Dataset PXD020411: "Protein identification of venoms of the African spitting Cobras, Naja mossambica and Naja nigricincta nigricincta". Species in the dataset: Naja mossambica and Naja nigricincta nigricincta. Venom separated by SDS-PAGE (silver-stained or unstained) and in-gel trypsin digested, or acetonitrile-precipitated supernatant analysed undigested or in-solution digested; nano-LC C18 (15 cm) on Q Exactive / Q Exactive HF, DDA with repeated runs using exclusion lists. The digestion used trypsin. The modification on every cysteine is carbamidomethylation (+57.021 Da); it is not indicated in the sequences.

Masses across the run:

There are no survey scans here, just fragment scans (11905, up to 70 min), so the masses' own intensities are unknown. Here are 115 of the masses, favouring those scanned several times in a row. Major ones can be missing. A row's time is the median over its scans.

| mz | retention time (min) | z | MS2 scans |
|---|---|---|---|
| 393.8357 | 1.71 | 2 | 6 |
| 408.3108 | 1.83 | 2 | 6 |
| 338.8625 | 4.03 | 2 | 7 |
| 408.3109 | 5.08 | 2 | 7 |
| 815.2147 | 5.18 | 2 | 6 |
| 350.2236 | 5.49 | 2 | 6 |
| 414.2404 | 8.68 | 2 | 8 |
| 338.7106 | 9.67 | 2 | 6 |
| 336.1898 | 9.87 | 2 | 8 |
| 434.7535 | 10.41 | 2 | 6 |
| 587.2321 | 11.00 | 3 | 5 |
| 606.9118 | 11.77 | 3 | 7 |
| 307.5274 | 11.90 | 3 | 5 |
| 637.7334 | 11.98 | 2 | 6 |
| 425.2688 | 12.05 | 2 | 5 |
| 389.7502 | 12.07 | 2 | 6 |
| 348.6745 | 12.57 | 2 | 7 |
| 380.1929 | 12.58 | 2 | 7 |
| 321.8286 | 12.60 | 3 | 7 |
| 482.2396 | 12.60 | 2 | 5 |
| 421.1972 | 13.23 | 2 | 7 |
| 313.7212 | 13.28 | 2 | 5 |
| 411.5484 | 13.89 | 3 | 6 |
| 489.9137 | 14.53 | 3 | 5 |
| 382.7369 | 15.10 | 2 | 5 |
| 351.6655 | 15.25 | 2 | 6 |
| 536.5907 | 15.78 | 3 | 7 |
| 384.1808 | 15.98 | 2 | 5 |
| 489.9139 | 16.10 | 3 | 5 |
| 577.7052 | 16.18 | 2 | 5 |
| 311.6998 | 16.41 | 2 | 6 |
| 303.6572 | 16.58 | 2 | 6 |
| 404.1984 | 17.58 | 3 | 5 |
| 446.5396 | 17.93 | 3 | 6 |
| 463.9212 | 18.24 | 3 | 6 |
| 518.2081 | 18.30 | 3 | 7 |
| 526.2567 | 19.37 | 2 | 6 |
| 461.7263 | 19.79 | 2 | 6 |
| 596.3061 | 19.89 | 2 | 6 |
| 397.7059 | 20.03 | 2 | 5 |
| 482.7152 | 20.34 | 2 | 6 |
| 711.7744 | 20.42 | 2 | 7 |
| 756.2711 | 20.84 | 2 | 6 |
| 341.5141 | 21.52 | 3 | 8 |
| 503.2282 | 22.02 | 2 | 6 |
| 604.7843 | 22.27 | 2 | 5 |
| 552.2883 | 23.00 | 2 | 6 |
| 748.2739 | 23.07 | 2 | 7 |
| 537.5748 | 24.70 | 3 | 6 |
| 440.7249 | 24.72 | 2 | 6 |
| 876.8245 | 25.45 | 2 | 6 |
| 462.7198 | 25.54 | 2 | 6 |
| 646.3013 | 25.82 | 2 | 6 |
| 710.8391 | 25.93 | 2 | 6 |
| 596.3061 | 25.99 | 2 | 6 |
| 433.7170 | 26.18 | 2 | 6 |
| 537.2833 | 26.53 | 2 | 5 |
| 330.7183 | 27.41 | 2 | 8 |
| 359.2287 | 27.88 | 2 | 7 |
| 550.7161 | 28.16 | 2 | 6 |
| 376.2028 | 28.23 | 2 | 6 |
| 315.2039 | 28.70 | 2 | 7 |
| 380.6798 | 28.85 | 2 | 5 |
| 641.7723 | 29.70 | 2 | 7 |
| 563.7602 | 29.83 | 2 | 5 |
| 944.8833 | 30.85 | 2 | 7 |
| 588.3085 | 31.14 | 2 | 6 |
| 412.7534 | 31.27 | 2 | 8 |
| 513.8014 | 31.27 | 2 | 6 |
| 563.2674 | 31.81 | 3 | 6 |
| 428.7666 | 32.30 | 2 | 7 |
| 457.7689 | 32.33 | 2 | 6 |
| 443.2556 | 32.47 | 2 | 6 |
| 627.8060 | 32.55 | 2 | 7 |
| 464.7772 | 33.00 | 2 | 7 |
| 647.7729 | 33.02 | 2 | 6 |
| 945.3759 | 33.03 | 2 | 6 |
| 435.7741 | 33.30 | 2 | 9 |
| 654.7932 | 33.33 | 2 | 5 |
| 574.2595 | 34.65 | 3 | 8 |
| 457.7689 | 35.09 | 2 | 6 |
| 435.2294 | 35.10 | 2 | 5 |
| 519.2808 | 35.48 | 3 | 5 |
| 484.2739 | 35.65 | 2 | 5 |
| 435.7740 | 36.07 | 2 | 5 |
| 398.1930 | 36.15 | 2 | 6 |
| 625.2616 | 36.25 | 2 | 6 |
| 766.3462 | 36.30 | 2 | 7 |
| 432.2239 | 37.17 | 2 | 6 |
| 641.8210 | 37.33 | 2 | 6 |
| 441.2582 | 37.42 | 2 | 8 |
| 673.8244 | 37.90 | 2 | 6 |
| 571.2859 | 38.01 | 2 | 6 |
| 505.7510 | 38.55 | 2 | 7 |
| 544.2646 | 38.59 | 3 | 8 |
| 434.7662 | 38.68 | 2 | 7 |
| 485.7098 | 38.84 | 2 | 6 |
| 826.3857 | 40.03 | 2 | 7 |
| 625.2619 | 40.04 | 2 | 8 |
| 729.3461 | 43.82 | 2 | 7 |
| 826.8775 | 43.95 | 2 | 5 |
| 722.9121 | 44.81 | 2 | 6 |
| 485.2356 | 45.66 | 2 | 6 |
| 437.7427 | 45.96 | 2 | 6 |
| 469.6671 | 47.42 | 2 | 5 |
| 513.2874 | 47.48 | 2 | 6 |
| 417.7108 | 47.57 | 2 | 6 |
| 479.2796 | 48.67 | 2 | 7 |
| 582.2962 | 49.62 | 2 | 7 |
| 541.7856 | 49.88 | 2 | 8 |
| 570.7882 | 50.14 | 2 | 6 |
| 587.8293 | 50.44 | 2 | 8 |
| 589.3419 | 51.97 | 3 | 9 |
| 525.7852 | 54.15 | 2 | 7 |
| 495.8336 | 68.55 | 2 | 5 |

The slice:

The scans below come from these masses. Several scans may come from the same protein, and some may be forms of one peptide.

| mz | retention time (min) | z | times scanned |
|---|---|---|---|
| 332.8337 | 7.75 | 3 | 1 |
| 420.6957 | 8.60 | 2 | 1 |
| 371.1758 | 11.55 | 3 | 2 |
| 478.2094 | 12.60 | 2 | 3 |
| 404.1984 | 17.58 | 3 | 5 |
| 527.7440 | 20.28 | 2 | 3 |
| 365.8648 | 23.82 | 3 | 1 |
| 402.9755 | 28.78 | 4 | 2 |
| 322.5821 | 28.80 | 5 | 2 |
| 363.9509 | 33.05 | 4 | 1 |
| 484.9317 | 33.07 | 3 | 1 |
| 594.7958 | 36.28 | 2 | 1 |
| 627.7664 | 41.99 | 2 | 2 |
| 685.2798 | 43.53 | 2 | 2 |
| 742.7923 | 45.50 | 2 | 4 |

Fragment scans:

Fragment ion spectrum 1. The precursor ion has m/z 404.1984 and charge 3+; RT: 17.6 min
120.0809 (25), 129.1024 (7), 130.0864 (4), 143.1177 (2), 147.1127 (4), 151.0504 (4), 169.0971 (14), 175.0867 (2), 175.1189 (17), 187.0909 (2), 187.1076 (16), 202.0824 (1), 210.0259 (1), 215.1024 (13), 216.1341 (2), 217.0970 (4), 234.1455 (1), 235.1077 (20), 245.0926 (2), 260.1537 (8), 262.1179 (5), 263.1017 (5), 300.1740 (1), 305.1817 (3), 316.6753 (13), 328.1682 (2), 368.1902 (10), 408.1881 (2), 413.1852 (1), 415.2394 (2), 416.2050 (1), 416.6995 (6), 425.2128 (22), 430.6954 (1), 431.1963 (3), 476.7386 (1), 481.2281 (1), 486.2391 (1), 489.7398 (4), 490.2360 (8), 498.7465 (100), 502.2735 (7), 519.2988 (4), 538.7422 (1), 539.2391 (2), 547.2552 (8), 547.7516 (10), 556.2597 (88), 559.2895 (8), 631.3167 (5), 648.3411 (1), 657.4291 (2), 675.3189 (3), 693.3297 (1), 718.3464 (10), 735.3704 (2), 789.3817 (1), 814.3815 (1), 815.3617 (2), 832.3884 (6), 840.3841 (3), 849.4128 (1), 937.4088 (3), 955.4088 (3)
Fragment assignments: {"y1 +R": 175.1189, "y4 +STR": 519.2988, "y4 2+": 260.1537, "y5 +E": 648.3411, "y6 +S": 735.3704, "y6 2+": 368.1902, "y7 +N": 849.4128, "y7 2+": 425.2128, "y8 2+ +F": 498.7465, "y9 2+ +D": 556.2597, "b2 +VD": 215.1024, "y3-NH3": 415.2394, "y4-NH3": 502.2735, "y5-NH3": 631.3167, "y6-NH3": 718.3464, "y7-NH3": 832.3884, "y7-H2O 2+": 416.2050, "y7-NH3 2+": 416.6995, "y8-H2O 2+": 489.7398, "y8-NH3 2+": 490.2360, "y9-H2O 2+": 547.2552, "y9-NH3 2+": 547.7516, "a2": 187.1076, "internal-NS": 202.0824, "internal-DF-CO": 235.1077, "internal-FN": 262.1179, "internal-DF": 263.1017, "immonium F": 120.0809}
Suggested sequence: VDFNSESTRR, probability 99%

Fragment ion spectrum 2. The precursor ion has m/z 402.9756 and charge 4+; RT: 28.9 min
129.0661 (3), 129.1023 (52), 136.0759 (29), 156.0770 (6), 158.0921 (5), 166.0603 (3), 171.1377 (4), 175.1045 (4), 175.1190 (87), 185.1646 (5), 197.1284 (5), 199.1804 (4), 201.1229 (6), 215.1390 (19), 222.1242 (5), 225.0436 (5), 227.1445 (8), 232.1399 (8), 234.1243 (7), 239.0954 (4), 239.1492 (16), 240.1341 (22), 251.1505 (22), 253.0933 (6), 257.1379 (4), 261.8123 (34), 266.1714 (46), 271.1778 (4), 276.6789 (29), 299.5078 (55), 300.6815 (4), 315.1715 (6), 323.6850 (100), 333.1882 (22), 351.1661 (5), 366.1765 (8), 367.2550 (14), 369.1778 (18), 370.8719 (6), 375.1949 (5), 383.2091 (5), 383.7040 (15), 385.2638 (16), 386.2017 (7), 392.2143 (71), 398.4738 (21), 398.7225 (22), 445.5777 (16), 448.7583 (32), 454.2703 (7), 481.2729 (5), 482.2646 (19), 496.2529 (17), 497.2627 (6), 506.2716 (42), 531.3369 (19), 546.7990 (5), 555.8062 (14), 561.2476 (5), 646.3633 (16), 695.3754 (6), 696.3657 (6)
Fragment assignments: {"y1 +R": 175.1190, "y4 +SLR": 531.3369, "y4 2+": 266.1714, "y5 +N(+0.98)": 646.3633, "y5 2+": 323.6850, "y6 2+ +H": 392.2143, "y6 3+": 261.8123, "y7 2+ +L": 448.7583, "y7 3+": 299.5078, "y8 2+ +D": 506.2716, "y9 2+ +V": 555.8062, "y9 3+": 370.8719, "b3 +QKE": 386.2017, "b8 2+": 482.2646, "y1-NH3": 158.0921, "y5-NH3 2+": 315.1715, "y6-H2O 2+": 383.2091, "y6-NH3 2+": 383.7040, "y8-H2O 2+": 497.2627, "y9-H2O 2+": 546.7990, "b2-H2O": 239.1492, "b2-NH3": 240.1341, "b3-NH3": 369.1778, "b4-H2O": 481.2729, "b6-H2O": 695.3754, "precursor-H2O 4+": 398.4738, "precursor-NH3 4+": 398.7225, "internal-SL": 201.1229, "internal-LH": 251.1505, "internal-HN(+0.98)": 253.0933, "internal-DLH": 366.1765}
Suggested sequence: QKEIVDLHN(+0.98)SLRR, probability 99%

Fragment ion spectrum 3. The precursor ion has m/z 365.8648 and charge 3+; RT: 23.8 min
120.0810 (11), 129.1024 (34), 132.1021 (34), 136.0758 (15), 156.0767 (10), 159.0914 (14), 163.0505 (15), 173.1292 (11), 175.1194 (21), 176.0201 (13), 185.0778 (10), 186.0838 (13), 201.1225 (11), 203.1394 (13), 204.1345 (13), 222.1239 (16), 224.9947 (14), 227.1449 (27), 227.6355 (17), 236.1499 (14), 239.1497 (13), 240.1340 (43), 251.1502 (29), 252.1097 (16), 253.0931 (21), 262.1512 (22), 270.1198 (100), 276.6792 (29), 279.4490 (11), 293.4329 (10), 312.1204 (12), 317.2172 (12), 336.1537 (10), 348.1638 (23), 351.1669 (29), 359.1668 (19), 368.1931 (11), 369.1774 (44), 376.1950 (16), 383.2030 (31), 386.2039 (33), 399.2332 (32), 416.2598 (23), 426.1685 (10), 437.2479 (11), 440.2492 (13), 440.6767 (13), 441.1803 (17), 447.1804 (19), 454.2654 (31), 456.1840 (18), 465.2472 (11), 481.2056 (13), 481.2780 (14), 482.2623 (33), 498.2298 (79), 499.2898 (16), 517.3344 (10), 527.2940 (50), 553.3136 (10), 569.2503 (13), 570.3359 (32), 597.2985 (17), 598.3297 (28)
Fragment assignments: {"y2 +HN": 270.1198, "y3 +L": 383.2030, "y4 +D": 498.2298, "y5 +V": 597.2985, "b3 +QKE": 386.2039, "b4 +I": 499.2898, "b8 2+": 482.2623, "y2-H2O": 252.1097, "y2-NH3": 253.0931, "y4-NH3": 481.2056, "b2-H2O": 239.1497, "b2-NH3": 240.1340, "b2-H2O 2+": 120.0810, "b3-H2O": 368.1931, "b3-NH3": 369.1774, "b4-H2O": 481.2780, "internal-VDLH": 465.2472}
Suggested sequence: QKEIVDLHN, probability 99%

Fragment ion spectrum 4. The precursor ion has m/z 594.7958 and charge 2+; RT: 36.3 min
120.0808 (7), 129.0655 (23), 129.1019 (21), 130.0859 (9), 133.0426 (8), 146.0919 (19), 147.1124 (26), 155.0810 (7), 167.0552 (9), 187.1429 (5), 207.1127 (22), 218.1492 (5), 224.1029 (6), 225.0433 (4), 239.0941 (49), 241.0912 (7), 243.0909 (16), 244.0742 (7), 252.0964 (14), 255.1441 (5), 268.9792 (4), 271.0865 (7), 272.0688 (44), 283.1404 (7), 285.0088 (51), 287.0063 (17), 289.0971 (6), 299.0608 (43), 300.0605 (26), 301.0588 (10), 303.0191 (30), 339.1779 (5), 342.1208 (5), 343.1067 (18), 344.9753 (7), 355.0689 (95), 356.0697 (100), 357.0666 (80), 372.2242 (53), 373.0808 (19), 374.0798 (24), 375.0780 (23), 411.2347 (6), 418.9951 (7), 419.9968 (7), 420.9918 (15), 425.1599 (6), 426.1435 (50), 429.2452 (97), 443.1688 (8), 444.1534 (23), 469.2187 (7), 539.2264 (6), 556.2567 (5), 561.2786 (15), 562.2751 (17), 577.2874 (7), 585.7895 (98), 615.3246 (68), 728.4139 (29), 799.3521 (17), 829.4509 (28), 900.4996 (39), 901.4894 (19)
Fragment assignments: {"y1 +K": 147.1124, "y2 +A": 218.1492, "y4 +PG": 372.2242, "y5 +G": 429.2452, "y6 +W": 615.3246, "y7 +L": 728.4139, "y8 +T": 829.4509, "y9 +A": 900.4996, "b2 +QC": 289.0971, "y1-H2O": 129.1019, "y1-NH3": 130.0859, "b2-H2O": 271.0865, "b2-NH3": 272.0688, "b3-H2O": 342.1208, "b3-NH3": 343.1067, "b4-H2O": 443.1688, "b4-NH3": 444.1534, "b5-H2O": 556.2567, "b7-H2O": 799.3521, "precursor-H2O 2+": 585.7895, "internal-GPGA": 283.1404, "immonium C(cam)": 133.0426}
Suggested sequence: QCATLWGPGAK, probability 99%

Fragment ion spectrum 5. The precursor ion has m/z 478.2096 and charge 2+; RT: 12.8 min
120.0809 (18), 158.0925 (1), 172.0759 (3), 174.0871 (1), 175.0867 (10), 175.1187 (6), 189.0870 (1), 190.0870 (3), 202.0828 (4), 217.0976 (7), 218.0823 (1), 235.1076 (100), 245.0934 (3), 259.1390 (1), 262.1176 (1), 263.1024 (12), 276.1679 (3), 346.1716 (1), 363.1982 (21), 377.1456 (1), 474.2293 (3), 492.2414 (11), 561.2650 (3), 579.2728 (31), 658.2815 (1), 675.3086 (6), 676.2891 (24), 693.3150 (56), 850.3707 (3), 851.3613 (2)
Fragment assignments: {"y1 +R": 175.1187, "y2 +T": 276.1679, "y3 +S": 363.1982, "y4 +E": 492.2414, "y5 +S": 579.2728, "y6 +N": 693.3150, "b2 +DF": 263.1024, "b3 +N": 377.1456, "y1-NH3": 158.0925, "y2-NH3": 259.1390, "y3-NH3": 346.1716, "y4-H2O": 474.2293, "y5-H2O": 561.2650, "y6-H2O": 675.3086, "y6-NH3": 676.2891, "b2-H2O": 245.0934, "a2": 235.1076, "internal-NS-CO": 174.0871, "internal-ST": 189.0870, "internal-NS": 202.0828, "internal-FN": 262.1176, "immonium F": 120.0809}
Suggested sequence: DFNSESTR, probability 99%

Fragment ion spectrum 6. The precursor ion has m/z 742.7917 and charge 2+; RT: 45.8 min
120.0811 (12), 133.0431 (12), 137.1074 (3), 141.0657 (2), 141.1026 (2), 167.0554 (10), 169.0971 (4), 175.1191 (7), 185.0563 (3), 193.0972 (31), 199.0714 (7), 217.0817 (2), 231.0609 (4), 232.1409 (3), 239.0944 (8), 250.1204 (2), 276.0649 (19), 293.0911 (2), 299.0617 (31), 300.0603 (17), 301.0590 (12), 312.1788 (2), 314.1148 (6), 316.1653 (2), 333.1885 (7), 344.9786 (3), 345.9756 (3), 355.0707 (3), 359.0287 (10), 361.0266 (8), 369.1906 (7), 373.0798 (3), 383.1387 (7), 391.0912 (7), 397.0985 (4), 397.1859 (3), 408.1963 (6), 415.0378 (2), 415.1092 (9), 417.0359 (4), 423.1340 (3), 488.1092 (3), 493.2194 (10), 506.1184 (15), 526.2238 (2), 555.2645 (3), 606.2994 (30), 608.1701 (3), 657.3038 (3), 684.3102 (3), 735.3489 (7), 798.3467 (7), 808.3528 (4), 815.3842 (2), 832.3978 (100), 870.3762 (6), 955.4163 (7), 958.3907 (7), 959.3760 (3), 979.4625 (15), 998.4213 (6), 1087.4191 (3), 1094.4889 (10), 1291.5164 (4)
Fragment assignments: {"y1 +R": 175.1191, "y2 +G": 232.1409, "y3 +T": 333.1885, "y4 +C": 493.2194, "y5 +L": 606.2994, "y6 +E": 735.3489, "y7 +P": 832.3978, "y8 +F": 979.4625, "y9 +D": 1094.4889, "b2 +N(+0.98)D": 231.0609, "b3 +C": 391.0912, "b4 +D": 506.1184, "y3-NH3": 316.1653, "b3-H2O": 373.0798, "b4-H2O": 488.1092, "internal-DC": 276.0649, "internal-CDF": 423.1340, "immonium F": 120.0811, "immonium C(cam)": 133.0431}
Suggested sequence: N(+0.98)DCDFPELCTGR, probability 99%

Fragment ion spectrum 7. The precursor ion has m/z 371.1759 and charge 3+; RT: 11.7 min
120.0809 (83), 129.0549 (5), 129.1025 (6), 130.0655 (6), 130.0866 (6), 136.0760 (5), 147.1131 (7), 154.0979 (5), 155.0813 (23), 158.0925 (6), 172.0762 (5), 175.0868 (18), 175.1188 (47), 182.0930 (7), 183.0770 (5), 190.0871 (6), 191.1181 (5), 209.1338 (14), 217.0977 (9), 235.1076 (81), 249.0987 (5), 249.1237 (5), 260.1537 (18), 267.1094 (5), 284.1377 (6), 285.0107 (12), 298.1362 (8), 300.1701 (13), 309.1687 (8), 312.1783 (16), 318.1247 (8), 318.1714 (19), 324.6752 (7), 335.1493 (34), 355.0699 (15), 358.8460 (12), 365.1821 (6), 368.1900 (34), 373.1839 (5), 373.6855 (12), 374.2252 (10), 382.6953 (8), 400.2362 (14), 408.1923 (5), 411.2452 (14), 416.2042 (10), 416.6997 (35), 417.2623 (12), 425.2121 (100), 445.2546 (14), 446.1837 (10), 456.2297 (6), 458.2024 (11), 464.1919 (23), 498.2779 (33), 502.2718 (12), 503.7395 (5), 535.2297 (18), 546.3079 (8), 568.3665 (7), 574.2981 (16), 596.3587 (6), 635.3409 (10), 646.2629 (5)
Against scan 1, the neutral mass is about 99.07 Da lighter. Recurring here: scan 1's y1, y4 2+, y6 2+ and y7 2+.
Fragment assignments: {"y1 +R": 175.1188, "y4 2+ +STR": 260.1537, "y5 2+ +E": 324.6752, "y6 2+ +S": 368.1900, "y7 2+ +N": 425.2121, "y1-NH3": 158.0925, "y4-NH3": 502.2718, "y7-H2O 2+": 416.2042, "y7-NH3 2+": 416.6997, "a2": 235.1076, "immonium F": 120.0809}
Suggested sequence: DFNSESTRR, probability 99%

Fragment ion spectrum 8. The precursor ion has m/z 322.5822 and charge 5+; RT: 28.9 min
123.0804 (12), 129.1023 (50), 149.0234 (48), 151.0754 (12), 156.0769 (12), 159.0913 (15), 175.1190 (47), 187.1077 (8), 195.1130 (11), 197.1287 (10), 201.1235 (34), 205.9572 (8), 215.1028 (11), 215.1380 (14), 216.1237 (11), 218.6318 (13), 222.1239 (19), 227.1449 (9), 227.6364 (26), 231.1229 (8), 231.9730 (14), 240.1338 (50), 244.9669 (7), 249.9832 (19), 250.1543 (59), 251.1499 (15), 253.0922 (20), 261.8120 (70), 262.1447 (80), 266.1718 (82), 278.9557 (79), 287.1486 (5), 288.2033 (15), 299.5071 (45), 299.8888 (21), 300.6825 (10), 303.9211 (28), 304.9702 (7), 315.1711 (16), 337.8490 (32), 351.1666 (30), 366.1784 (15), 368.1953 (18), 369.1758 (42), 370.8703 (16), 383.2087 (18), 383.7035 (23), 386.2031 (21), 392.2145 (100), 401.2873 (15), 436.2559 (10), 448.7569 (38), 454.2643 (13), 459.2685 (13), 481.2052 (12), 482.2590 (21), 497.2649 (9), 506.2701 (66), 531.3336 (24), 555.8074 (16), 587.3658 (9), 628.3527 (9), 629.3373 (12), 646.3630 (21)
Same neutral mass as scan 2, in a different charge state and at about the same time. The peaks in common include that scan's y5, y6 2+, y6 3+, y7 2+, y7 3+, y8 2+, y9 2+ and y9 3+.
Fragment assignments: {"y1 +R": 175.1190, "y4 +SLR": 531.3336, "y4 2+": 266.1718, "y5 +N(+0.98)": 646.3630, "y5 3+": 216.1237, "y6 2+ +H": 392.2145, "y6 3+": 261.8120, "y7 2+ +L": 448.7569, "y7 3+": 299.5071, "y8 2+ +D": 506.2701, "y8 3+": 337.8490, "y9 2+ +V": 555.8074, "y9 3+": 370.8703, "b3 +QKE": 386.2031, "y5-H2O": 628.3527, "y5-NH3": 629.3373, "y5-NH3 2+": 315.1711, "y6-H2O 2+": 383.2087, "y6-NH3 2+": 383.7035, "y8-H2O 2+": 497.2649, "b2-NH3": 240.1338, "b3-H2O": 368.1953, "b3-NH3": 369.1758, "internal-VD-CO": 187.1077, "internal-SL": 201.1235, "internal-VD": 215.1028, "internal-LH": 251.1499, "internal-HN(+0.98)": 253.0922, "internal-DLH": 366.1784, "internal-DLHN(+0.98)": 481.2052}
Suggested sequence: QKEIVDLHN(+0.98)SLRR, probability 98%

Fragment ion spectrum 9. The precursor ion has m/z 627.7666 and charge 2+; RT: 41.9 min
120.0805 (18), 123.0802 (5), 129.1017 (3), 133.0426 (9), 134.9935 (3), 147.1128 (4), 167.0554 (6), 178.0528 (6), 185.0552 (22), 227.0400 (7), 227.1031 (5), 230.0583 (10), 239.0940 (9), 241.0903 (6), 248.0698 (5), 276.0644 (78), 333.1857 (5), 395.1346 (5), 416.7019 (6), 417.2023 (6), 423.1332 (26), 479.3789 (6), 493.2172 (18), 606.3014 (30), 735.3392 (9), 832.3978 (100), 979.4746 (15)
Relative to scan 6, the neutral mass is about 230.05 Da lighter. The peaks in common include that scan's y3, y4, y5, y6, y7 and y8. Shifted by that mass: scan 6's b4 to 276.0644 (b2 here).
Fragment assignments: {"y3 +TGR": 333.1857, "y4 +C": 493.2172, "y5 +L": 606.3014, "y6 +E": 735.3392, "y7 +P": 832.3978, "y7 2+": 416.7019, "y8 +F": 979.4746, "b2 +CD": 276.0644, "b3 +F": 423.1332, "a1": 133.0426, "a2": 248.0698, "a3": 395.1346, "internal-PE": 227.1031, "immonium F": 120.0805, "y7 2+ isotope": 417.2023}
Suggested sequence: CDFPELCTGR, probability 99%

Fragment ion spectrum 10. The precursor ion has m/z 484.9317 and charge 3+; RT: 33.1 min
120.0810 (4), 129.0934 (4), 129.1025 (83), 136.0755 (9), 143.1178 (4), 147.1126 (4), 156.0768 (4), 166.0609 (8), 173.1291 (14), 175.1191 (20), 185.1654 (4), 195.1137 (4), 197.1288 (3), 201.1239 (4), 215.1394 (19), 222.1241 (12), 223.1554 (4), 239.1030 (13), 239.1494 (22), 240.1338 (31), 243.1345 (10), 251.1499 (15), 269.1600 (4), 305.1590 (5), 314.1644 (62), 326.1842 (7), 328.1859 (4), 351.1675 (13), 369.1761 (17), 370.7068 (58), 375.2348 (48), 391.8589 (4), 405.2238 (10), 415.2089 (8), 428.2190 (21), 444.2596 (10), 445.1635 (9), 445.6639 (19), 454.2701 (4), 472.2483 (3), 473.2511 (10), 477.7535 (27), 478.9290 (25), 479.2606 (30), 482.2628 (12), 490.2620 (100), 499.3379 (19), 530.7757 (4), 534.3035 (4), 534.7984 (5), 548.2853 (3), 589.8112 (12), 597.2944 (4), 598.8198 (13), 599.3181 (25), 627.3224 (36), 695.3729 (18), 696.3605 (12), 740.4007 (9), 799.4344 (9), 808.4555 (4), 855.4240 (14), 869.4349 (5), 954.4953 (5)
Relative to scan 2, this peptide measures about 156.10 Da lighter. Recurring here: that scan's b8 2+ and y1. Shifted by that mass, divided by the ion's charge: that scan's y4 to 375.2348 (y3 here), y5 to 490.2620 (y4 here), y6 2+ to 314.1644 (y5 2+ here), y7 2+ to 370.7068 (y6 2+ here), y8 2+ to 428.2190 (y7 2+ here).
Fragment assignments: {"y1 +R": 175.1191, "y3 +SL": 375.2348, "y4 +N(+0.98)": 490.2620, "y5 +H": 627.3224, "y5 2+": 314.1644, "y6 +L": 740.4007, "y6 2+": 370.7068, "y7 +D": 855.4240, "y7 2+": 428.2190, "y8 +V": 954.4953, "y8 2+": 477.7535, "y9 2+ +I": 534.3035, "y10 2+ +E": 598.8198, "b8 2+": 482.2628, "y4-H2O": 472.2483, "y5-H2O 2+": 305.1590, "y10-H2O 2+": 589.8112, "b2-H2O": 239.1494, "b2-NH3": 240.1338, "b2-H2O 2+": 120.0810, "b3-NH3": 369.1761, "b6-H2O": 695.3729, "b6-NH3": 696.3605, "b7-H2O": 808.4555, "b7-NH3 2+": 405.2238, "b9-H2O 2+": 530.7757, "precursor-H2O 3+": 478.9290, "precursor-NH3 3+": 479.2606, "internal-SL-CO": 173.1291, "internal-SL": 201.1239, "internal-EI-CO": 215.1394, "internal-LH-CO": 223.1554, "internal-EI": 243.1345, "internal-LH": 251.1499, "internal-IVD": 328.1859}
Suggested sequence: QKEIVDLHN(+0.98)SLR, probability 99%

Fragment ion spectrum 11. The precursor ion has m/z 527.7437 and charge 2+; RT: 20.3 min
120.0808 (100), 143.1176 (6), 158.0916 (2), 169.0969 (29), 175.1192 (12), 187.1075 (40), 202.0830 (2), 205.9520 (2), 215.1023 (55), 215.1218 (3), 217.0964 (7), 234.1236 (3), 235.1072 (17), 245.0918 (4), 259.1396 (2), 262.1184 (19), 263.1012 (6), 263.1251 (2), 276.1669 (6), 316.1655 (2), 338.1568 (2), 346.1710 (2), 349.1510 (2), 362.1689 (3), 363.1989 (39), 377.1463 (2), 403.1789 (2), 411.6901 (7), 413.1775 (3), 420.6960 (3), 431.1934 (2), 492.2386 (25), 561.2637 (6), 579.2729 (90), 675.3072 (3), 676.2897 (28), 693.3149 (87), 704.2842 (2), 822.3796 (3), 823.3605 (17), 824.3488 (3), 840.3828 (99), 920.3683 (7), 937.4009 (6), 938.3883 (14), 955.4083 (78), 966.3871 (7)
Against scan 5, this peptide measures about 99.07 Da heavier. Shared peaks include scan 5's y1, y2, y3, y4, y5 and y6. Shifted by that mass: scan 5's b2 to 362.1689 (b3 here).
Fragment assignments: {"y1 +R": 175.1192, "y2 +T": 276.1669, "y3 +S": 363.1989, "y4 +E": 492.2386, "y5 +S": 579.2729, "y6 +N": 693.3149, "y7 +F": 840.3828, "y7 2+": 420.6960, "y8 +D": 955.4083, "b2 +VD": 215.1023, "b3 +F": 362.1689, "y1-NH3": 158.0916, "y2-NH3": 259.1396, "y3-NH3": 346.1710, "y5-H2O": 561.2637, "y6-H2O": 675.3072, "y6-NH3": 676.2897, "y6-H2O 2+": 338.1568, "y7-H2O": 822.3796, "y7-NH3": 823.3605, "y7-H2O 2+": 411.6901, "y8-H2O": 937.4009, "y8-NH3": 938.3883, "a2": 187.1075, "internal-NS": 202.0830, "internal-FN-CO": 234.1236, "internal-DF-CO": 235.1072, "internal-FN": 262.1184, "internal-DF": 263.1012, "internal-FNS": 349.1510, "internal-DFN": 377.1463, "immonium F": 120.0808}
Suggested sequence: VDFNSESTR, probability 99%

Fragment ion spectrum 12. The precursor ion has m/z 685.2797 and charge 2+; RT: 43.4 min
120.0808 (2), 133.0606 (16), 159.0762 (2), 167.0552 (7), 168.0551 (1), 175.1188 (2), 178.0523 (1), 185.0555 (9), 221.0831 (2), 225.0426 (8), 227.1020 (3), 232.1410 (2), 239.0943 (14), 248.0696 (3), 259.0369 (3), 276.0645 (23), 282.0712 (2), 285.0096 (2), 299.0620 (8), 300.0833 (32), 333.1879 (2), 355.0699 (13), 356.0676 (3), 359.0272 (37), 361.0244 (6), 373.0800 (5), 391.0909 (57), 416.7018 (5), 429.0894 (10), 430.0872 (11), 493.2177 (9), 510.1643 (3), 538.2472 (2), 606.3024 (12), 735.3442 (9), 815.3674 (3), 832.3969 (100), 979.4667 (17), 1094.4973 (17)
Relative to scan 9, this peptide measures about 115.03 Da heavier. Shared peaks include scan 9's y3, y4, y5, y6, y7, y7 2+ and y8. Shifted by that mass: scan 9's b2 to 391.0909 (b3 here).
Fragment assignments: {"y1 +R": 175.1188, "y2 +G": 232.1410, "y3 +T": 333.1879, "y4 +C": 493.2177, "y5 +L": 606.3024, "y6 +E": 735.3442, "y7 +P": 832.3969, "y7 2+": 416.7018, "y8 +F": 979.4667, "y9 +D": 1094.4973, "b2 +DC": 276.0645, "b3 +D": 391.0909, "y7-NH3": 815.3674, "b3-H2O": 373.0800, "a2": 248.0696, "internal-TG": 159.0762, "internal-PE": 227.1020, "immonium F": 120.0808}
Suggested sequence: DCDFPELCTGR, probability 99%

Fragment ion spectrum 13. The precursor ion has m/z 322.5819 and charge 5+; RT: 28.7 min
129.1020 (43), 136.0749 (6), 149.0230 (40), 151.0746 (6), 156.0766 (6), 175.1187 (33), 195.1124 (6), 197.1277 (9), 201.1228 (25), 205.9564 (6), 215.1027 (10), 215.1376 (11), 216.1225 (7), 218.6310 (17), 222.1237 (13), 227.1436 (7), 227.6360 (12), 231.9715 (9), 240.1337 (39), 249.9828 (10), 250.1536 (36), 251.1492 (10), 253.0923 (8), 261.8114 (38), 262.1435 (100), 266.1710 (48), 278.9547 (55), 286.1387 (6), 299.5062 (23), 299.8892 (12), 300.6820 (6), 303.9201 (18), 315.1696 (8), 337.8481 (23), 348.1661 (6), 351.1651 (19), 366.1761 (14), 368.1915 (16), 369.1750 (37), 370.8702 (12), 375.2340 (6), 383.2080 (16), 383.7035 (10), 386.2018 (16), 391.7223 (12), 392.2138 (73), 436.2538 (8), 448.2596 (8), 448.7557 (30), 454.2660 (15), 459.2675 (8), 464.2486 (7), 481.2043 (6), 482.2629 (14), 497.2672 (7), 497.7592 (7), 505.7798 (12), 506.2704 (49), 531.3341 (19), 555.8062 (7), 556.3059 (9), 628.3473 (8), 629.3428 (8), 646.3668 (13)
The same neutral mass as scan 2, in a different charge state and at about the same time. Shared peaks include that scan's y5, y6 2+, y6 3+, y7 2+, y7 3+, y8 2+, y9 2+ and y9 3+.
Fragment assignments: {"y1 +R": 175.1187, "y4 +SLR": 531.3341, "y4 2+": 266.1710, "y5 +N(+0.98)": 646.3668, "y5 3+": 216.1225, "y6 2+ +H": 392.2138, "y6 3+": 261.8114, "y7 2+ +L": 448.7557, "y7 3+": 299.5062, "y8 2+ +D": 506.2704, "y8 3+": 337.8481, "y9 2+ +V": 555.8062, "y9 3+": 370.8702, "b3 +QKE": 386.2018, "b8 2+": 482.2629, "y5-H2O": 628.3473, "y5-NH3 2+": 315.1696, "y6-H2O 2+": 383.2080, "y6-NH3 2+": 383.7035, "y8-H2O 2+": 497.2672, "y8-NH3 2+": 497.7592, "b2-NH3": 240.1337, "b3-H2O": 368.1915, "b3-NH3": 369.1750, "internal-SL": 201.1228, "internal-VD": 215.1027, "internal-LH": 251.1492, "internal-HN(+0.98)": 253.0923, "internal-DLH": 366.1761, "internal-DLHN(+0.98)": 481.2043, "y9 2+ isotope": 556.3059}
Suggested sequence: QKEIVDLHN(+0.98)SLRR, probability 95%

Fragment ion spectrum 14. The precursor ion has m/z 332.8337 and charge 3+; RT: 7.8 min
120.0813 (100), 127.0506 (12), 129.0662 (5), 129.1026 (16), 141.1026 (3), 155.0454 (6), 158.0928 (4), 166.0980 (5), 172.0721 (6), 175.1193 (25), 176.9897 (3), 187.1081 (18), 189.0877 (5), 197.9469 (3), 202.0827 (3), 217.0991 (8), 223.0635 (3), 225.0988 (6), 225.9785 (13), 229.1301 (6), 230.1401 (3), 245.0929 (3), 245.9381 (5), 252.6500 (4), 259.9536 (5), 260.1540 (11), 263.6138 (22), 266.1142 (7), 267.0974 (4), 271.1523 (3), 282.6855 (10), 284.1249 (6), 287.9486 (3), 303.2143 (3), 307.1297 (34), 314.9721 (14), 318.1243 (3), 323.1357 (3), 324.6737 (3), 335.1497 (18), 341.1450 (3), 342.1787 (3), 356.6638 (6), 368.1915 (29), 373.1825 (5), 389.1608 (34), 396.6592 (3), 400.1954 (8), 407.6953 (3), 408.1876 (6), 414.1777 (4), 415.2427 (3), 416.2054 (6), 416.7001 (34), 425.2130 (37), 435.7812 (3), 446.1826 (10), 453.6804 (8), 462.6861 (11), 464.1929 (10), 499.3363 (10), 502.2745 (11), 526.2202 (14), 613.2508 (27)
Relative to scan 7, the neutral mass is about 115.03 Da lighter. Shared peaks include scan 7's y1, y4 2+, y5 2+, y6 2+ and y7 2+.
Fragment assignments: {"y1 +R": 175.1193, "y4 2+ +STR": 260.1540, "y5 2+ +E": 324.6737, "y6 2+ +S": 368.1915, "y7 2+ +N": 425.2130, "y1-NH3": 158.0928, "y3-NH3": 415.2427, "y4-NH3": 502.2745, "y7-H2O 2+": 416.2054, "y7-NH3 2+": 416.7001, "b2-NH3": 245.0929, "immonium F": 120.0813}
Suggested sequence: FNSESTRR, probability 99%

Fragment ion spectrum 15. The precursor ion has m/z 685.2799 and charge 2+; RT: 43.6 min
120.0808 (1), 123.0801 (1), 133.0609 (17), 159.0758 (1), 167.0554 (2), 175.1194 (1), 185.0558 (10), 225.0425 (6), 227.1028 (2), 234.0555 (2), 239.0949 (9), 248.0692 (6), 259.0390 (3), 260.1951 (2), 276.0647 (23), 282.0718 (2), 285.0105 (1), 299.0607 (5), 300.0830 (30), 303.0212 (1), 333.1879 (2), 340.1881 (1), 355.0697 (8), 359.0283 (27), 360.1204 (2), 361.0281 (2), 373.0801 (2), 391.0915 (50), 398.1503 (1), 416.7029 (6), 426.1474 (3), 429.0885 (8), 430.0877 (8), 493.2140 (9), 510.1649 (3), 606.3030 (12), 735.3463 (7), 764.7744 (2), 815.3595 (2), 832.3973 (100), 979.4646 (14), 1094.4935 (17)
Same precursor as scan 12 and at about the same time. Recurring here: scan 12's y3, y4, y5, y6, y7, y7 2+, y8 and y9.
Fragment assignments: {"y1 +R": 175.1194, "y3 +TG": 333.1879, "y4 +C": 493.2140, "y5 +L": 606.3030, "y6 +E": 735.3463, "y7 +P": 832.3973, "y7 2+": 416.7029, "y8 +F": 979.4646, "y9 +D": 1094.4935, "b2 +DC": 276.0647, "b3 +D": 391.0915, "b3-H2O": 373.0801, "a2": 248.0692, "internal-TG": 159.0758, "internal-PE": 227.1028, "internal-PEL": 340.1881, "immonium F": 120.0808}
Suggested sequence: DCDFPELCTGR, probability 99%

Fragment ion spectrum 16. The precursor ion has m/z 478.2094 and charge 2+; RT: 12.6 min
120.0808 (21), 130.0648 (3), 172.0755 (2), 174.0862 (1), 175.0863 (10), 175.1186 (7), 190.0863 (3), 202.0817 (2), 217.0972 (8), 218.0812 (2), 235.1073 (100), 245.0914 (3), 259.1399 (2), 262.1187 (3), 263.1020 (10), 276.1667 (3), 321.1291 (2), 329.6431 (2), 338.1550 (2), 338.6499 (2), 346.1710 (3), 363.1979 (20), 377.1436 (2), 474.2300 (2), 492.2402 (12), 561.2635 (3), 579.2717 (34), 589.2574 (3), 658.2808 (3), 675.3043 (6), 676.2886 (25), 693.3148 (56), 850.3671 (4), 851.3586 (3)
Same precursor as scan 5 and at about the same time. Recurring here: that scan's b2, b3, y1, y2, y3, y4, y5 and y6.
Fragment assignments: {"y1 +R": 175.1186, "y2 +T": 276.1667, "y3 +S": 363.1979, "y4 +E": 492.2402, "y5 +S": 579.2717, "y6 +N": 693.3148, "b2 +DF": 263.1020, "b3 +N": 377.1436, "y2-NH3": 259.1399, "y3-NH3": 346.1710, "y4-H2O": 474.2300, "y5-H2O": 561.2635, "y6-H2O": 675.3043, "y6-NH3": 676.2886, "y6-H2O 2+": 338.1550, "y6-NH3 2+": 338.6499, "b2-H2O": 245.0914, "a2": 235.1073, "internal-NS-CO": 174.0862, "internal-NS": 202.0817, "internal-FN": 262.1187, "immonium F": 120.0808}
Suggested sequence: DFNSESTR, probability 99%

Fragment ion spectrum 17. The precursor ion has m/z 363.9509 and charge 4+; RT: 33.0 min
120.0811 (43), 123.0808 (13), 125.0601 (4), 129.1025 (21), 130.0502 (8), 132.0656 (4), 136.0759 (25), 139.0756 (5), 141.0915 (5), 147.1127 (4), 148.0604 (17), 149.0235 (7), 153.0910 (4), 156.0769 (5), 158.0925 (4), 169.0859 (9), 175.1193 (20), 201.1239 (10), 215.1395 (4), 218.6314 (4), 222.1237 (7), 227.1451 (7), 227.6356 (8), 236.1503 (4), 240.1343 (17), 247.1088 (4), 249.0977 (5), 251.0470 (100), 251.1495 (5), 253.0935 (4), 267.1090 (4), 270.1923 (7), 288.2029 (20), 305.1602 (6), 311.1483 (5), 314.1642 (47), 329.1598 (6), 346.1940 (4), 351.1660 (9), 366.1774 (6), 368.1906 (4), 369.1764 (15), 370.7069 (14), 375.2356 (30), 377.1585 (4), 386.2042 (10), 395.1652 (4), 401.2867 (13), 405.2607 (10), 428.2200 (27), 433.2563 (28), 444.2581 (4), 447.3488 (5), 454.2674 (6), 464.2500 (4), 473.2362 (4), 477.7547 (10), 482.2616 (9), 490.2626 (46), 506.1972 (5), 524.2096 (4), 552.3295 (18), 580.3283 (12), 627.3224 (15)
The same neutral mass as scan 10, at another charge and at about the same time. The peaks in common include that scan's y1, y3, y4, y5, y5 2+, y6 2+, y7 2+ and y8 2+.
Fragment assignments: {"y1 +R": 175.1193, "y2 +L": 288.2029, "y3 +S": 375.2356, "y4 +N(+0.98)": 490.2626, "y5 +H": 627.3224, "y5 2+": 314.1642, "y6 2+ +L": 370.7069, "y7 2+ +D": 428.2200, "y8 2+ +V": 477.7547, "b3 +QKE": 386.2042, "y1-NH3": 158.0925, "y2-H2O": 270.1923, "y4-NH3": 473.2362, "y5-H2O 2+": 305.1602, "b2-NH3": 240.1343, "b2-H2O 2+": 120.0811, "b3-H2O": 368.1906, "b3-NH3": 369.1764, "internal-SL": 201.1239, "internal-LH": 251.1495, "internal-HN(+0.98)": 253.0935, "internal-DLH": 366.1774}
Suggested sequence: QKEIVDLHN(+0.98)SLR, probability 99%

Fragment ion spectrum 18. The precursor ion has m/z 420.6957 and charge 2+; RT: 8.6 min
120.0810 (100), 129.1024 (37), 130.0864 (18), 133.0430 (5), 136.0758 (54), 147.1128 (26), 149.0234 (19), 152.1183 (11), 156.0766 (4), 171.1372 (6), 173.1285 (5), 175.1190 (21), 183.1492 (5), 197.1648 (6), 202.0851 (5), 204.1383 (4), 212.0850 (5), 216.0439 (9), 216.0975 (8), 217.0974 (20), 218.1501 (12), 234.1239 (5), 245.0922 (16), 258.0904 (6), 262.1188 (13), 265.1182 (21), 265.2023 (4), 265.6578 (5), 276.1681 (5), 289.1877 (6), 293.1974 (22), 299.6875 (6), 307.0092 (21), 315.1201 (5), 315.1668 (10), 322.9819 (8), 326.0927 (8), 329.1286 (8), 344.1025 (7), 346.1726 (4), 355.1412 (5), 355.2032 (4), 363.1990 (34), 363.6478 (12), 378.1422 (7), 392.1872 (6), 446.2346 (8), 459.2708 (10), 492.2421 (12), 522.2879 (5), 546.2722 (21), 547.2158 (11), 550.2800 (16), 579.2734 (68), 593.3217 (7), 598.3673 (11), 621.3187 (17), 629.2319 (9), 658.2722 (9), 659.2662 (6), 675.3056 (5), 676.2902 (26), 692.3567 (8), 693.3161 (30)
Against scan 16, this peptide measures about 115.03 Da lighter. Shared peaks include that scan's y1, y2, y3, y4, y5 and y6. Moved by the same mass: scan 16's b3 to 262.1188 (b2 here).
Fragment assignments: {"y1 +R": 175.1190, "y2 +T": 276.1681, "y3 +S": 363.1990, "y4 +E": 492.2421, "y5 +S": 579.2734, "y6 +N": 693.3161, "b2 +FN": 262.1188, "y3-NH3": 346.1726, "y6-H2O": 675.3056, "y6-NH3": 676.2902, "b2-NH3": 245.0922, "b5-H2O": 547.2158, "a2": 234.1239, "immonium F": 120.0810}
Suggested sequence: FNSESTR, probability 99%

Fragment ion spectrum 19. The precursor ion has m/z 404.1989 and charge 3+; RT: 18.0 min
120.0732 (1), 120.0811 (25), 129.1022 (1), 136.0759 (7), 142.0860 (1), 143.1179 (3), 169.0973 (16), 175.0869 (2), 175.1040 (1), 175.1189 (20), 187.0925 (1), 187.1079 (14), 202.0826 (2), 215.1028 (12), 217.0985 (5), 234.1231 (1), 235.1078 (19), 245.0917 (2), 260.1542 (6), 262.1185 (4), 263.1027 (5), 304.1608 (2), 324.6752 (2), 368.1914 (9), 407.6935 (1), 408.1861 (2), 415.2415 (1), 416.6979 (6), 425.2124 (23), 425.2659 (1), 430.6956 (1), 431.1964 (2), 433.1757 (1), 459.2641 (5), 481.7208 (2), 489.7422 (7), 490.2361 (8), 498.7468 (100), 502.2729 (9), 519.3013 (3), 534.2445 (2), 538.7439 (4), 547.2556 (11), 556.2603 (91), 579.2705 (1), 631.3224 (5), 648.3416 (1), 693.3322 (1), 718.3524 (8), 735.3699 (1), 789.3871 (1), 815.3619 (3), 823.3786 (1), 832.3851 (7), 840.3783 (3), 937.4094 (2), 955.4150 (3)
Same precursor as scan 1 and at about the same time. The peaks in common include scan 1's y4, y4 2+, y5, y6, y6 2+, y7 2+, y8 2+ and y9 2+.
Fragment assignments: {"y1 +R": 175.1189, "y4 +STR": 519.3013, "y4 2+": 260.1542, "y5 +E": 648.3416, "y5 2+": 324.6752, "y6 +S": 735.3699, "y6 2+": 368.1914, "y7 2+ +N": 425.2124, "y8 2+ +F": 498.7468, "y9 2+ +D": 556.2603, "b2 +VD": 215.1028, "y3-NH3": 415.2415, "y4-NH3": 502.2729, "y5-NH3": 631.3224, "y6-NH3": 718.3524, "y7-NH3": 832.3851, "y7-NH3 2+": 416.6979, "y8-H2O 2+": 489.7422, "y8-NH3 2+": 490.2361, "y9-H2O 2+": 547.2556, "a2": 187.1079, "internal-NS": 202.0826, "internal-FN-CO": 234.1231, "internal-DF-CO": 235.1078, "internal-FN": 262.1185, "internal-DF": 263.1027, "immonium F": 120.0811}
Suggested sequence: VDFNSESTRR, probability 99%

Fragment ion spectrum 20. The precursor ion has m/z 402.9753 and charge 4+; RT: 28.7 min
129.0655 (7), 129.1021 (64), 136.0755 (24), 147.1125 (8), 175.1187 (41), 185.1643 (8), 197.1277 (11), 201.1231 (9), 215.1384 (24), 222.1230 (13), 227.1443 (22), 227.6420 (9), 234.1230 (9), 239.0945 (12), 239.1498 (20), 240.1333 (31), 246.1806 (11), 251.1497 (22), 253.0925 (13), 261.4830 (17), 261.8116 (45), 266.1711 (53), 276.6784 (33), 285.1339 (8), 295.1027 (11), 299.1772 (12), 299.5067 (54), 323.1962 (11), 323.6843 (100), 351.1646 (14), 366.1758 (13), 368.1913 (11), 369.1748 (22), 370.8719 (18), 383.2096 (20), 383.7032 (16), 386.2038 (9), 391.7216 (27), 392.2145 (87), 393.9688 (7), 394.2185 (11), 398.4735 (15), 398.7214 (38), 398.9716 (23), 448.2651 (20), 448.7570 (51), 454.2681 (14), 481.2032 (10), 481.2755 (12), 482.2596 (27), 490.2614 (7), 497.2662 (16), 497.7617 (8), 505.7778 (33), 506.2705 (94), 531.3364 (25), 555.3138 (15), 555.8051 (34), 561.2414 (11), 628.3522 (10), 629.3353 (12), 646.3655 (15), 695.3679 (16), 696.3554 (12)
The same neutral mass as scan 13, at another charge and at about the same time. Recurring here: that scan's y5, y6 2+, y6 3+, y7 2+, y7 3+, y8 2+, y9 2+ and y9 3+.
Fragment assignments: {"y1 +R": 175.1187, "y4 +SLR": 531.3364, "y4 2+": 266.1711, "y5 +N(+0.98)": 646.3655, "y5 2+": 323.6843, "y6 2+ +H": 392.2145, "y6 3+": 261.8116, "y7 2+ +L": 448.7570, "y7 3+": 299.5067, "y8 2+ +D": 506.2705, "y9 2+ +V": 555.8051, "y9 3+": 370.8719, "b3 +QKE": 386.2038, "y5-H2O": 628.3522, "y5-NH3": 629.3353, "y6-H2O 2+": 383.2096, "y6-NH3 2+": 383.7032, "y8-H2O 2+": 497.2662, "y8-NH3 2+": 497.7617, "b2-H2O": 239.1498, "b2-NH3": 240.1333, "b3-H2O": 368.1913, "b3-NH3": 369.1748, "b4-H2O": 481.2755, "b6-H2O": 695.3679, "b6-NH3": 696.3554, "precursor-H2O 4+": 398.4735, "precursor-NH3 4+": 398.7214, "internal-SL": 201.1231, "internal-LH": 251.1497, "internal-HN(+0.98)": 253.0925, "internal-DLH": 366.1758, "internal-DLHN(+0.98)": 481.2032, "precursor-NH3 4+ isotope": 398.9716}
Suggested sequence: QKEIVDLHN(+0.98)SLRR, probability 99%

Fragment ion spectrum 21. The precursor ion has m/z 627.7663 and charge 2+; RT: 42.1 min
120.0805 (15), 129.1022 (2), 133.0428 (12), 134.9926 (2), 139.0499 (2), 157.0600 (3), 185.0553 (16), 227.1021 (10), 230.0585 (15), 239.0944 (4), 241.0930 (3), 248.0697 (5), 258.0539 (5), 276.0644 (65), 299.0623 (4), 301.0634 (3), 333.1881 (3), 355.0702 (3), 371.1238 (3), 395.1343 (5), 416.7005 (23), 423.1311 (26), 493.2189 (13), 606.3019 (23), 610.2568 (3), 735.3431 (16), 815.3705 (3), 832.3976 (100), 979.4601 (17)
The same precursor as scan 9 and at about the same time. Recurring here: that scan's b3, y3, y4, y5, y6, y7, y7 2+ and y8.
Fragment assignments: {"y3 +TGR": 333.1881, "y4 +C": 493.2189, "y5 +L": 606.3019, "y6 +E": 735.3431, "y7 +P": 832.3976, "y7 2+": 416.7005, "y8 +F": 979.4601, "b2 +CD": 276.0644, "b3 +F": 423.1311, "y7-NH3": 815.3705, "b2-H2O": 258.0539, "a1": 133.0428, "a2": 248.0697, "a3": 395.1343, "internal-PE": 227.1021, "immonium F": 120.0805}
Suggested sequence: CDFPELCTGR, probability 99%

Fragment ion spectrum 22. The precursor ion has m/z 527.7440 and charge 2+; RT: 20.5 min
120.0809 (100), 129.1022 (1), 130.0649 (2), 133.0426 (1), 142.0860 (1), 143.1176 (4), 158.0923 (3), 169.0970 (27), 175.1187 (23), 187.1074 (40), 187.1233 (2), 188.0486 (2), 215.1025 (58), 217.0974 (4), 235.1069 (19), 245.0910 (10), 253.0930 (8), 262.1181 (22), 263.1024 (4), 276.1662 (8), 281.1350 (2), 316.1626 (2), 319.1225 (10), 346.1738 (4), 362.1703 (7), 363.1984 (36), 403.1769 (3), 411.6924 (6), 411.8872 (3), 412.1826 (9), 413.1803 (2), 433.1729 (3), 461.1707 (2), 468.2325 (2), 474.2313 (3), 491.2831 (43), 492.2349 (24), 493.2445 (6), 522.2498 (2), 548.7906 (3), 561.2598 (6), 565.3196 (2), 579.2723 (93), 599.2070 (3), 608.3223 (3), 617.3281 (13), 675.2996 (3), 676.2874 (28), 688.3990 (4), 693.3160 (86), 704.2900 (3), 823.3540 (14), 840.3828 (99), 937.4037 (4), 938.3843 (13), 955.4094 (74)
Same precursor as scan 11 and at about the same time. Recurring here: that scan's b3, y1, y2, y3, y5, y6, y7 and y8.
Fragment assignments: {"y1 +R": 175.1187, "y2 +T": 276.1662, "y3 +S": 363.1984, "y5 +SE": 579.2723, "y6 +N": 693.3160, "y7 +F": 840.3828, "y8 +D": 955.4094, "b2 +VD": 215.1025, "b3 +F": 362.1703, "y1-NH3": 158.0923, "y3-NH3": 346.1738, "y4-H2O": 474.2313, "y5-H2O": 561.2598, "y5-H2O 2+": 281.1350, "y6-H2O": 675.2996, "y6-NH3": 676.2874, "y7-NH3": 823.3540, "y7-H2O 2+": 411.6924, "y7-NH3 2+": 412.1826, "y8-H2O": 937.4037, "y8-NH3": 938.3843, "a2": 187.1074, "internal-DF-CO": 235.1069, "internal-FN": 262.1181, "internal-DF": 263.1024, "immonium F": 120.0809}
Suggested sequence: VDFNSESTR, probability 99%

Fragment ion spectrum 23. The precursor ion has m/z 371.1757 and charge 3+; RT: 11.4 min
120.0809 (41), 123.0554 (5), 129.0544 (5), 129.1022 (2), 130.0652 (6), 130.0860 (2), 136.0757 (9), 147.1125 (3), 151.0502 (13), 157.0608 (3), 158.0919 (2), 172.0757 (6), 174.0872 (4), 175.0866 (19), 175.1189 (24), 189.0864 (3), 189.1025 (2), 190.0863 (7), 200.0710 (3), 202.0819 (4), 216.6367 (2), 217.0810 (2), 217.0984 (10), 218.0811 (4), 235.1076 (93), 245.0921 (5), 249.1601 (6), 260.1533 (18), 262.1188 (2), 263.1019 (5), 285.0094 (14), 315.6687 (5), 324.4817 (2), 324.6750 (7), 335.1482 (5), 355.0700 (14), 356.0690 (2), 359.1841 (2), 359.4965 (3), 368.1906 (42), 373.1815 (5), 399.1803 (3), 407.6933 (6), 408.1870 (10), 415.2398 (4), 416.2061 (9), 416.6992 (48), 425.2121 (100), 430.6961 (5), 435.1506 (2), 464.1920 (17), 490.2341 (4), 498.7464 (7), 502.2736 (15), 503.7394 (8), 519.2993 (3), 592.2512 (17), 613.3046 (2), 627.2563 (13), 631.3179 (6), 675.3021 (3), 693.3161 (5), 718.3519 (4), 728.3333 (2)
Same precursor as scan 7 and at about the same time. Recurring here: scan 7's y1, y4 2+, y5 2+, y6 2+ and y7 2+.
Fragment assignments: {"y1 +R": 175.1189, "y3 2+ +TR": 216.6367, "y4 +S": 519.2993, "y4 2+": 260.1533, "y5 2+ +E": 324.6750, "y6 2+ +S": 368.1906, "y7 2+ +N": 425.2121, "y8 2+ +F": 498.7464, "b2 +DF": 263.1019, "y1-NH3": 158.0919, "y3-NH3": 415.2398, "y4-NH3": 502.2736, "y5-NH3": 631.3179, "y5-H2O 2+": 315.6687, "y6-NH3": 718.3519, "y6-H2O 2+": 359.1841, "y7-H2O 2+": 416.2061, "y7-NH3 2+": 416.6992, "y8-NH3 2+": 490.2341, "b2-H2O": 245.0921, "a2": 235.1076, "internal-NS-CO": 174.0872, "internal-ST": 189.0864, "internal-NS": 202.0819, "internal-SE": 217.0810, "internal-FN": 262.1188, "immonium F": 120.0809}
Suggested sequence: DFNSESTRR, probability 99%

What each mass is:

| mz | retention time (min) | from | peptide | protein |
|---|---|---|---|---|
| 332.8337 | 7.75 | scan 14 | FNSESTRR | ShKT domain-containing protein (A0A8C6Y1Y2) |
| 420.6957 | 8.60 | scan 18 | FNSESTR | ShKT domain-containing protein (A0A8C6Y1Y2) |
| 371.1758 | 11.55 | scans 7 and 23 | DFNSESTRR | ShKT domain-containing protein (A0A8C6Y1Y2) |
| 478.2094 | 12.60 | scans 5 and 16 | DFNSESTR | ShKT domain-containing protein (A0A8C6Y1Y2) |
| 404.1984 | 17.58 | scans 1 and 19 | VDFNSESTRR | ShKT domain-containing protein (A0A8C6Y1Y2) |
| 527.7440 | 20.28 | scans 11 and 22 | VDFNSESTR | ShKT domain-containing protein (A0A8C6Y1Y2) |
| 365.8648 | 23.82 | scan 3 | QKEIVDLHN | ShKT domain-containing protein (A0A8C6Y1Y2) |
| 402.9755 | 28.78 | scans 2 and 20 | QKEIVDLHN(+0.98)SLRR | ShKT domain-containing protein (A0A8C6Y1Y2) |
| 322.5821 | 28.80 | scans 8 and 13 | QKEIVDLHN(+0.98)SLRR | ShKT domain-containing protein (A0A8C6Y1Y2) |
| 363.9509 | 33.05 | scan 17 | QKEIVDLHN(+0.98)SLR | ShKT domain-containing protein (A0A8C6Y1Y2) |
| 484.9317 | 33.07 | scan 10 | QKEIVDLHN(+0.98)SLR | ShKT domain-containing protein (A0A8C6Y1Y2) |
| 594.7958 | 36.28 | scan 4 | QCATLWGPGAK | Snake venom metalloproteinase-disintegrin-like mocarhagin (Q10749) |
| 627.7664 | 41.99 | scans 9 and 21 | CDFPELCTGR | Snake venom metalloproteinase-disintegrin-like mocarhagin (Q10749) |
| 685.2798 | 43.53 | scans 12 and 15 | DCDFPELCTGR | Snake venom metalloproteinase-disintegrin-like mocarhagin (Q10749) |
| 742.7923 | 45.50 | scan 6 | N(+0.98)DCDFPELCTGR | Snake venom metalloproteinase-disintegrin-like mocarhagin (Q10749) |

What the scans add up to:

- Scans 1, 2, 3, 5, 7, 8, 10, 11, 13, 14, 16, 17, 18, 19, 20, 22 and 23: 9 peptides of ShKT domain-containing protein (A0A8C6Y1Y2, Naja naja). These scans cover residues 20-29 and 33-45 of its 239 residues.
- Scans 4, 6, 9, 12, 15 and 21: 4 peptides of Snake venom metalloproteinase-disintegrin-like mocarhagin (Q10749, Naja mossambica). These scans cover residues 471-482 and 516-526 of its 609 residues.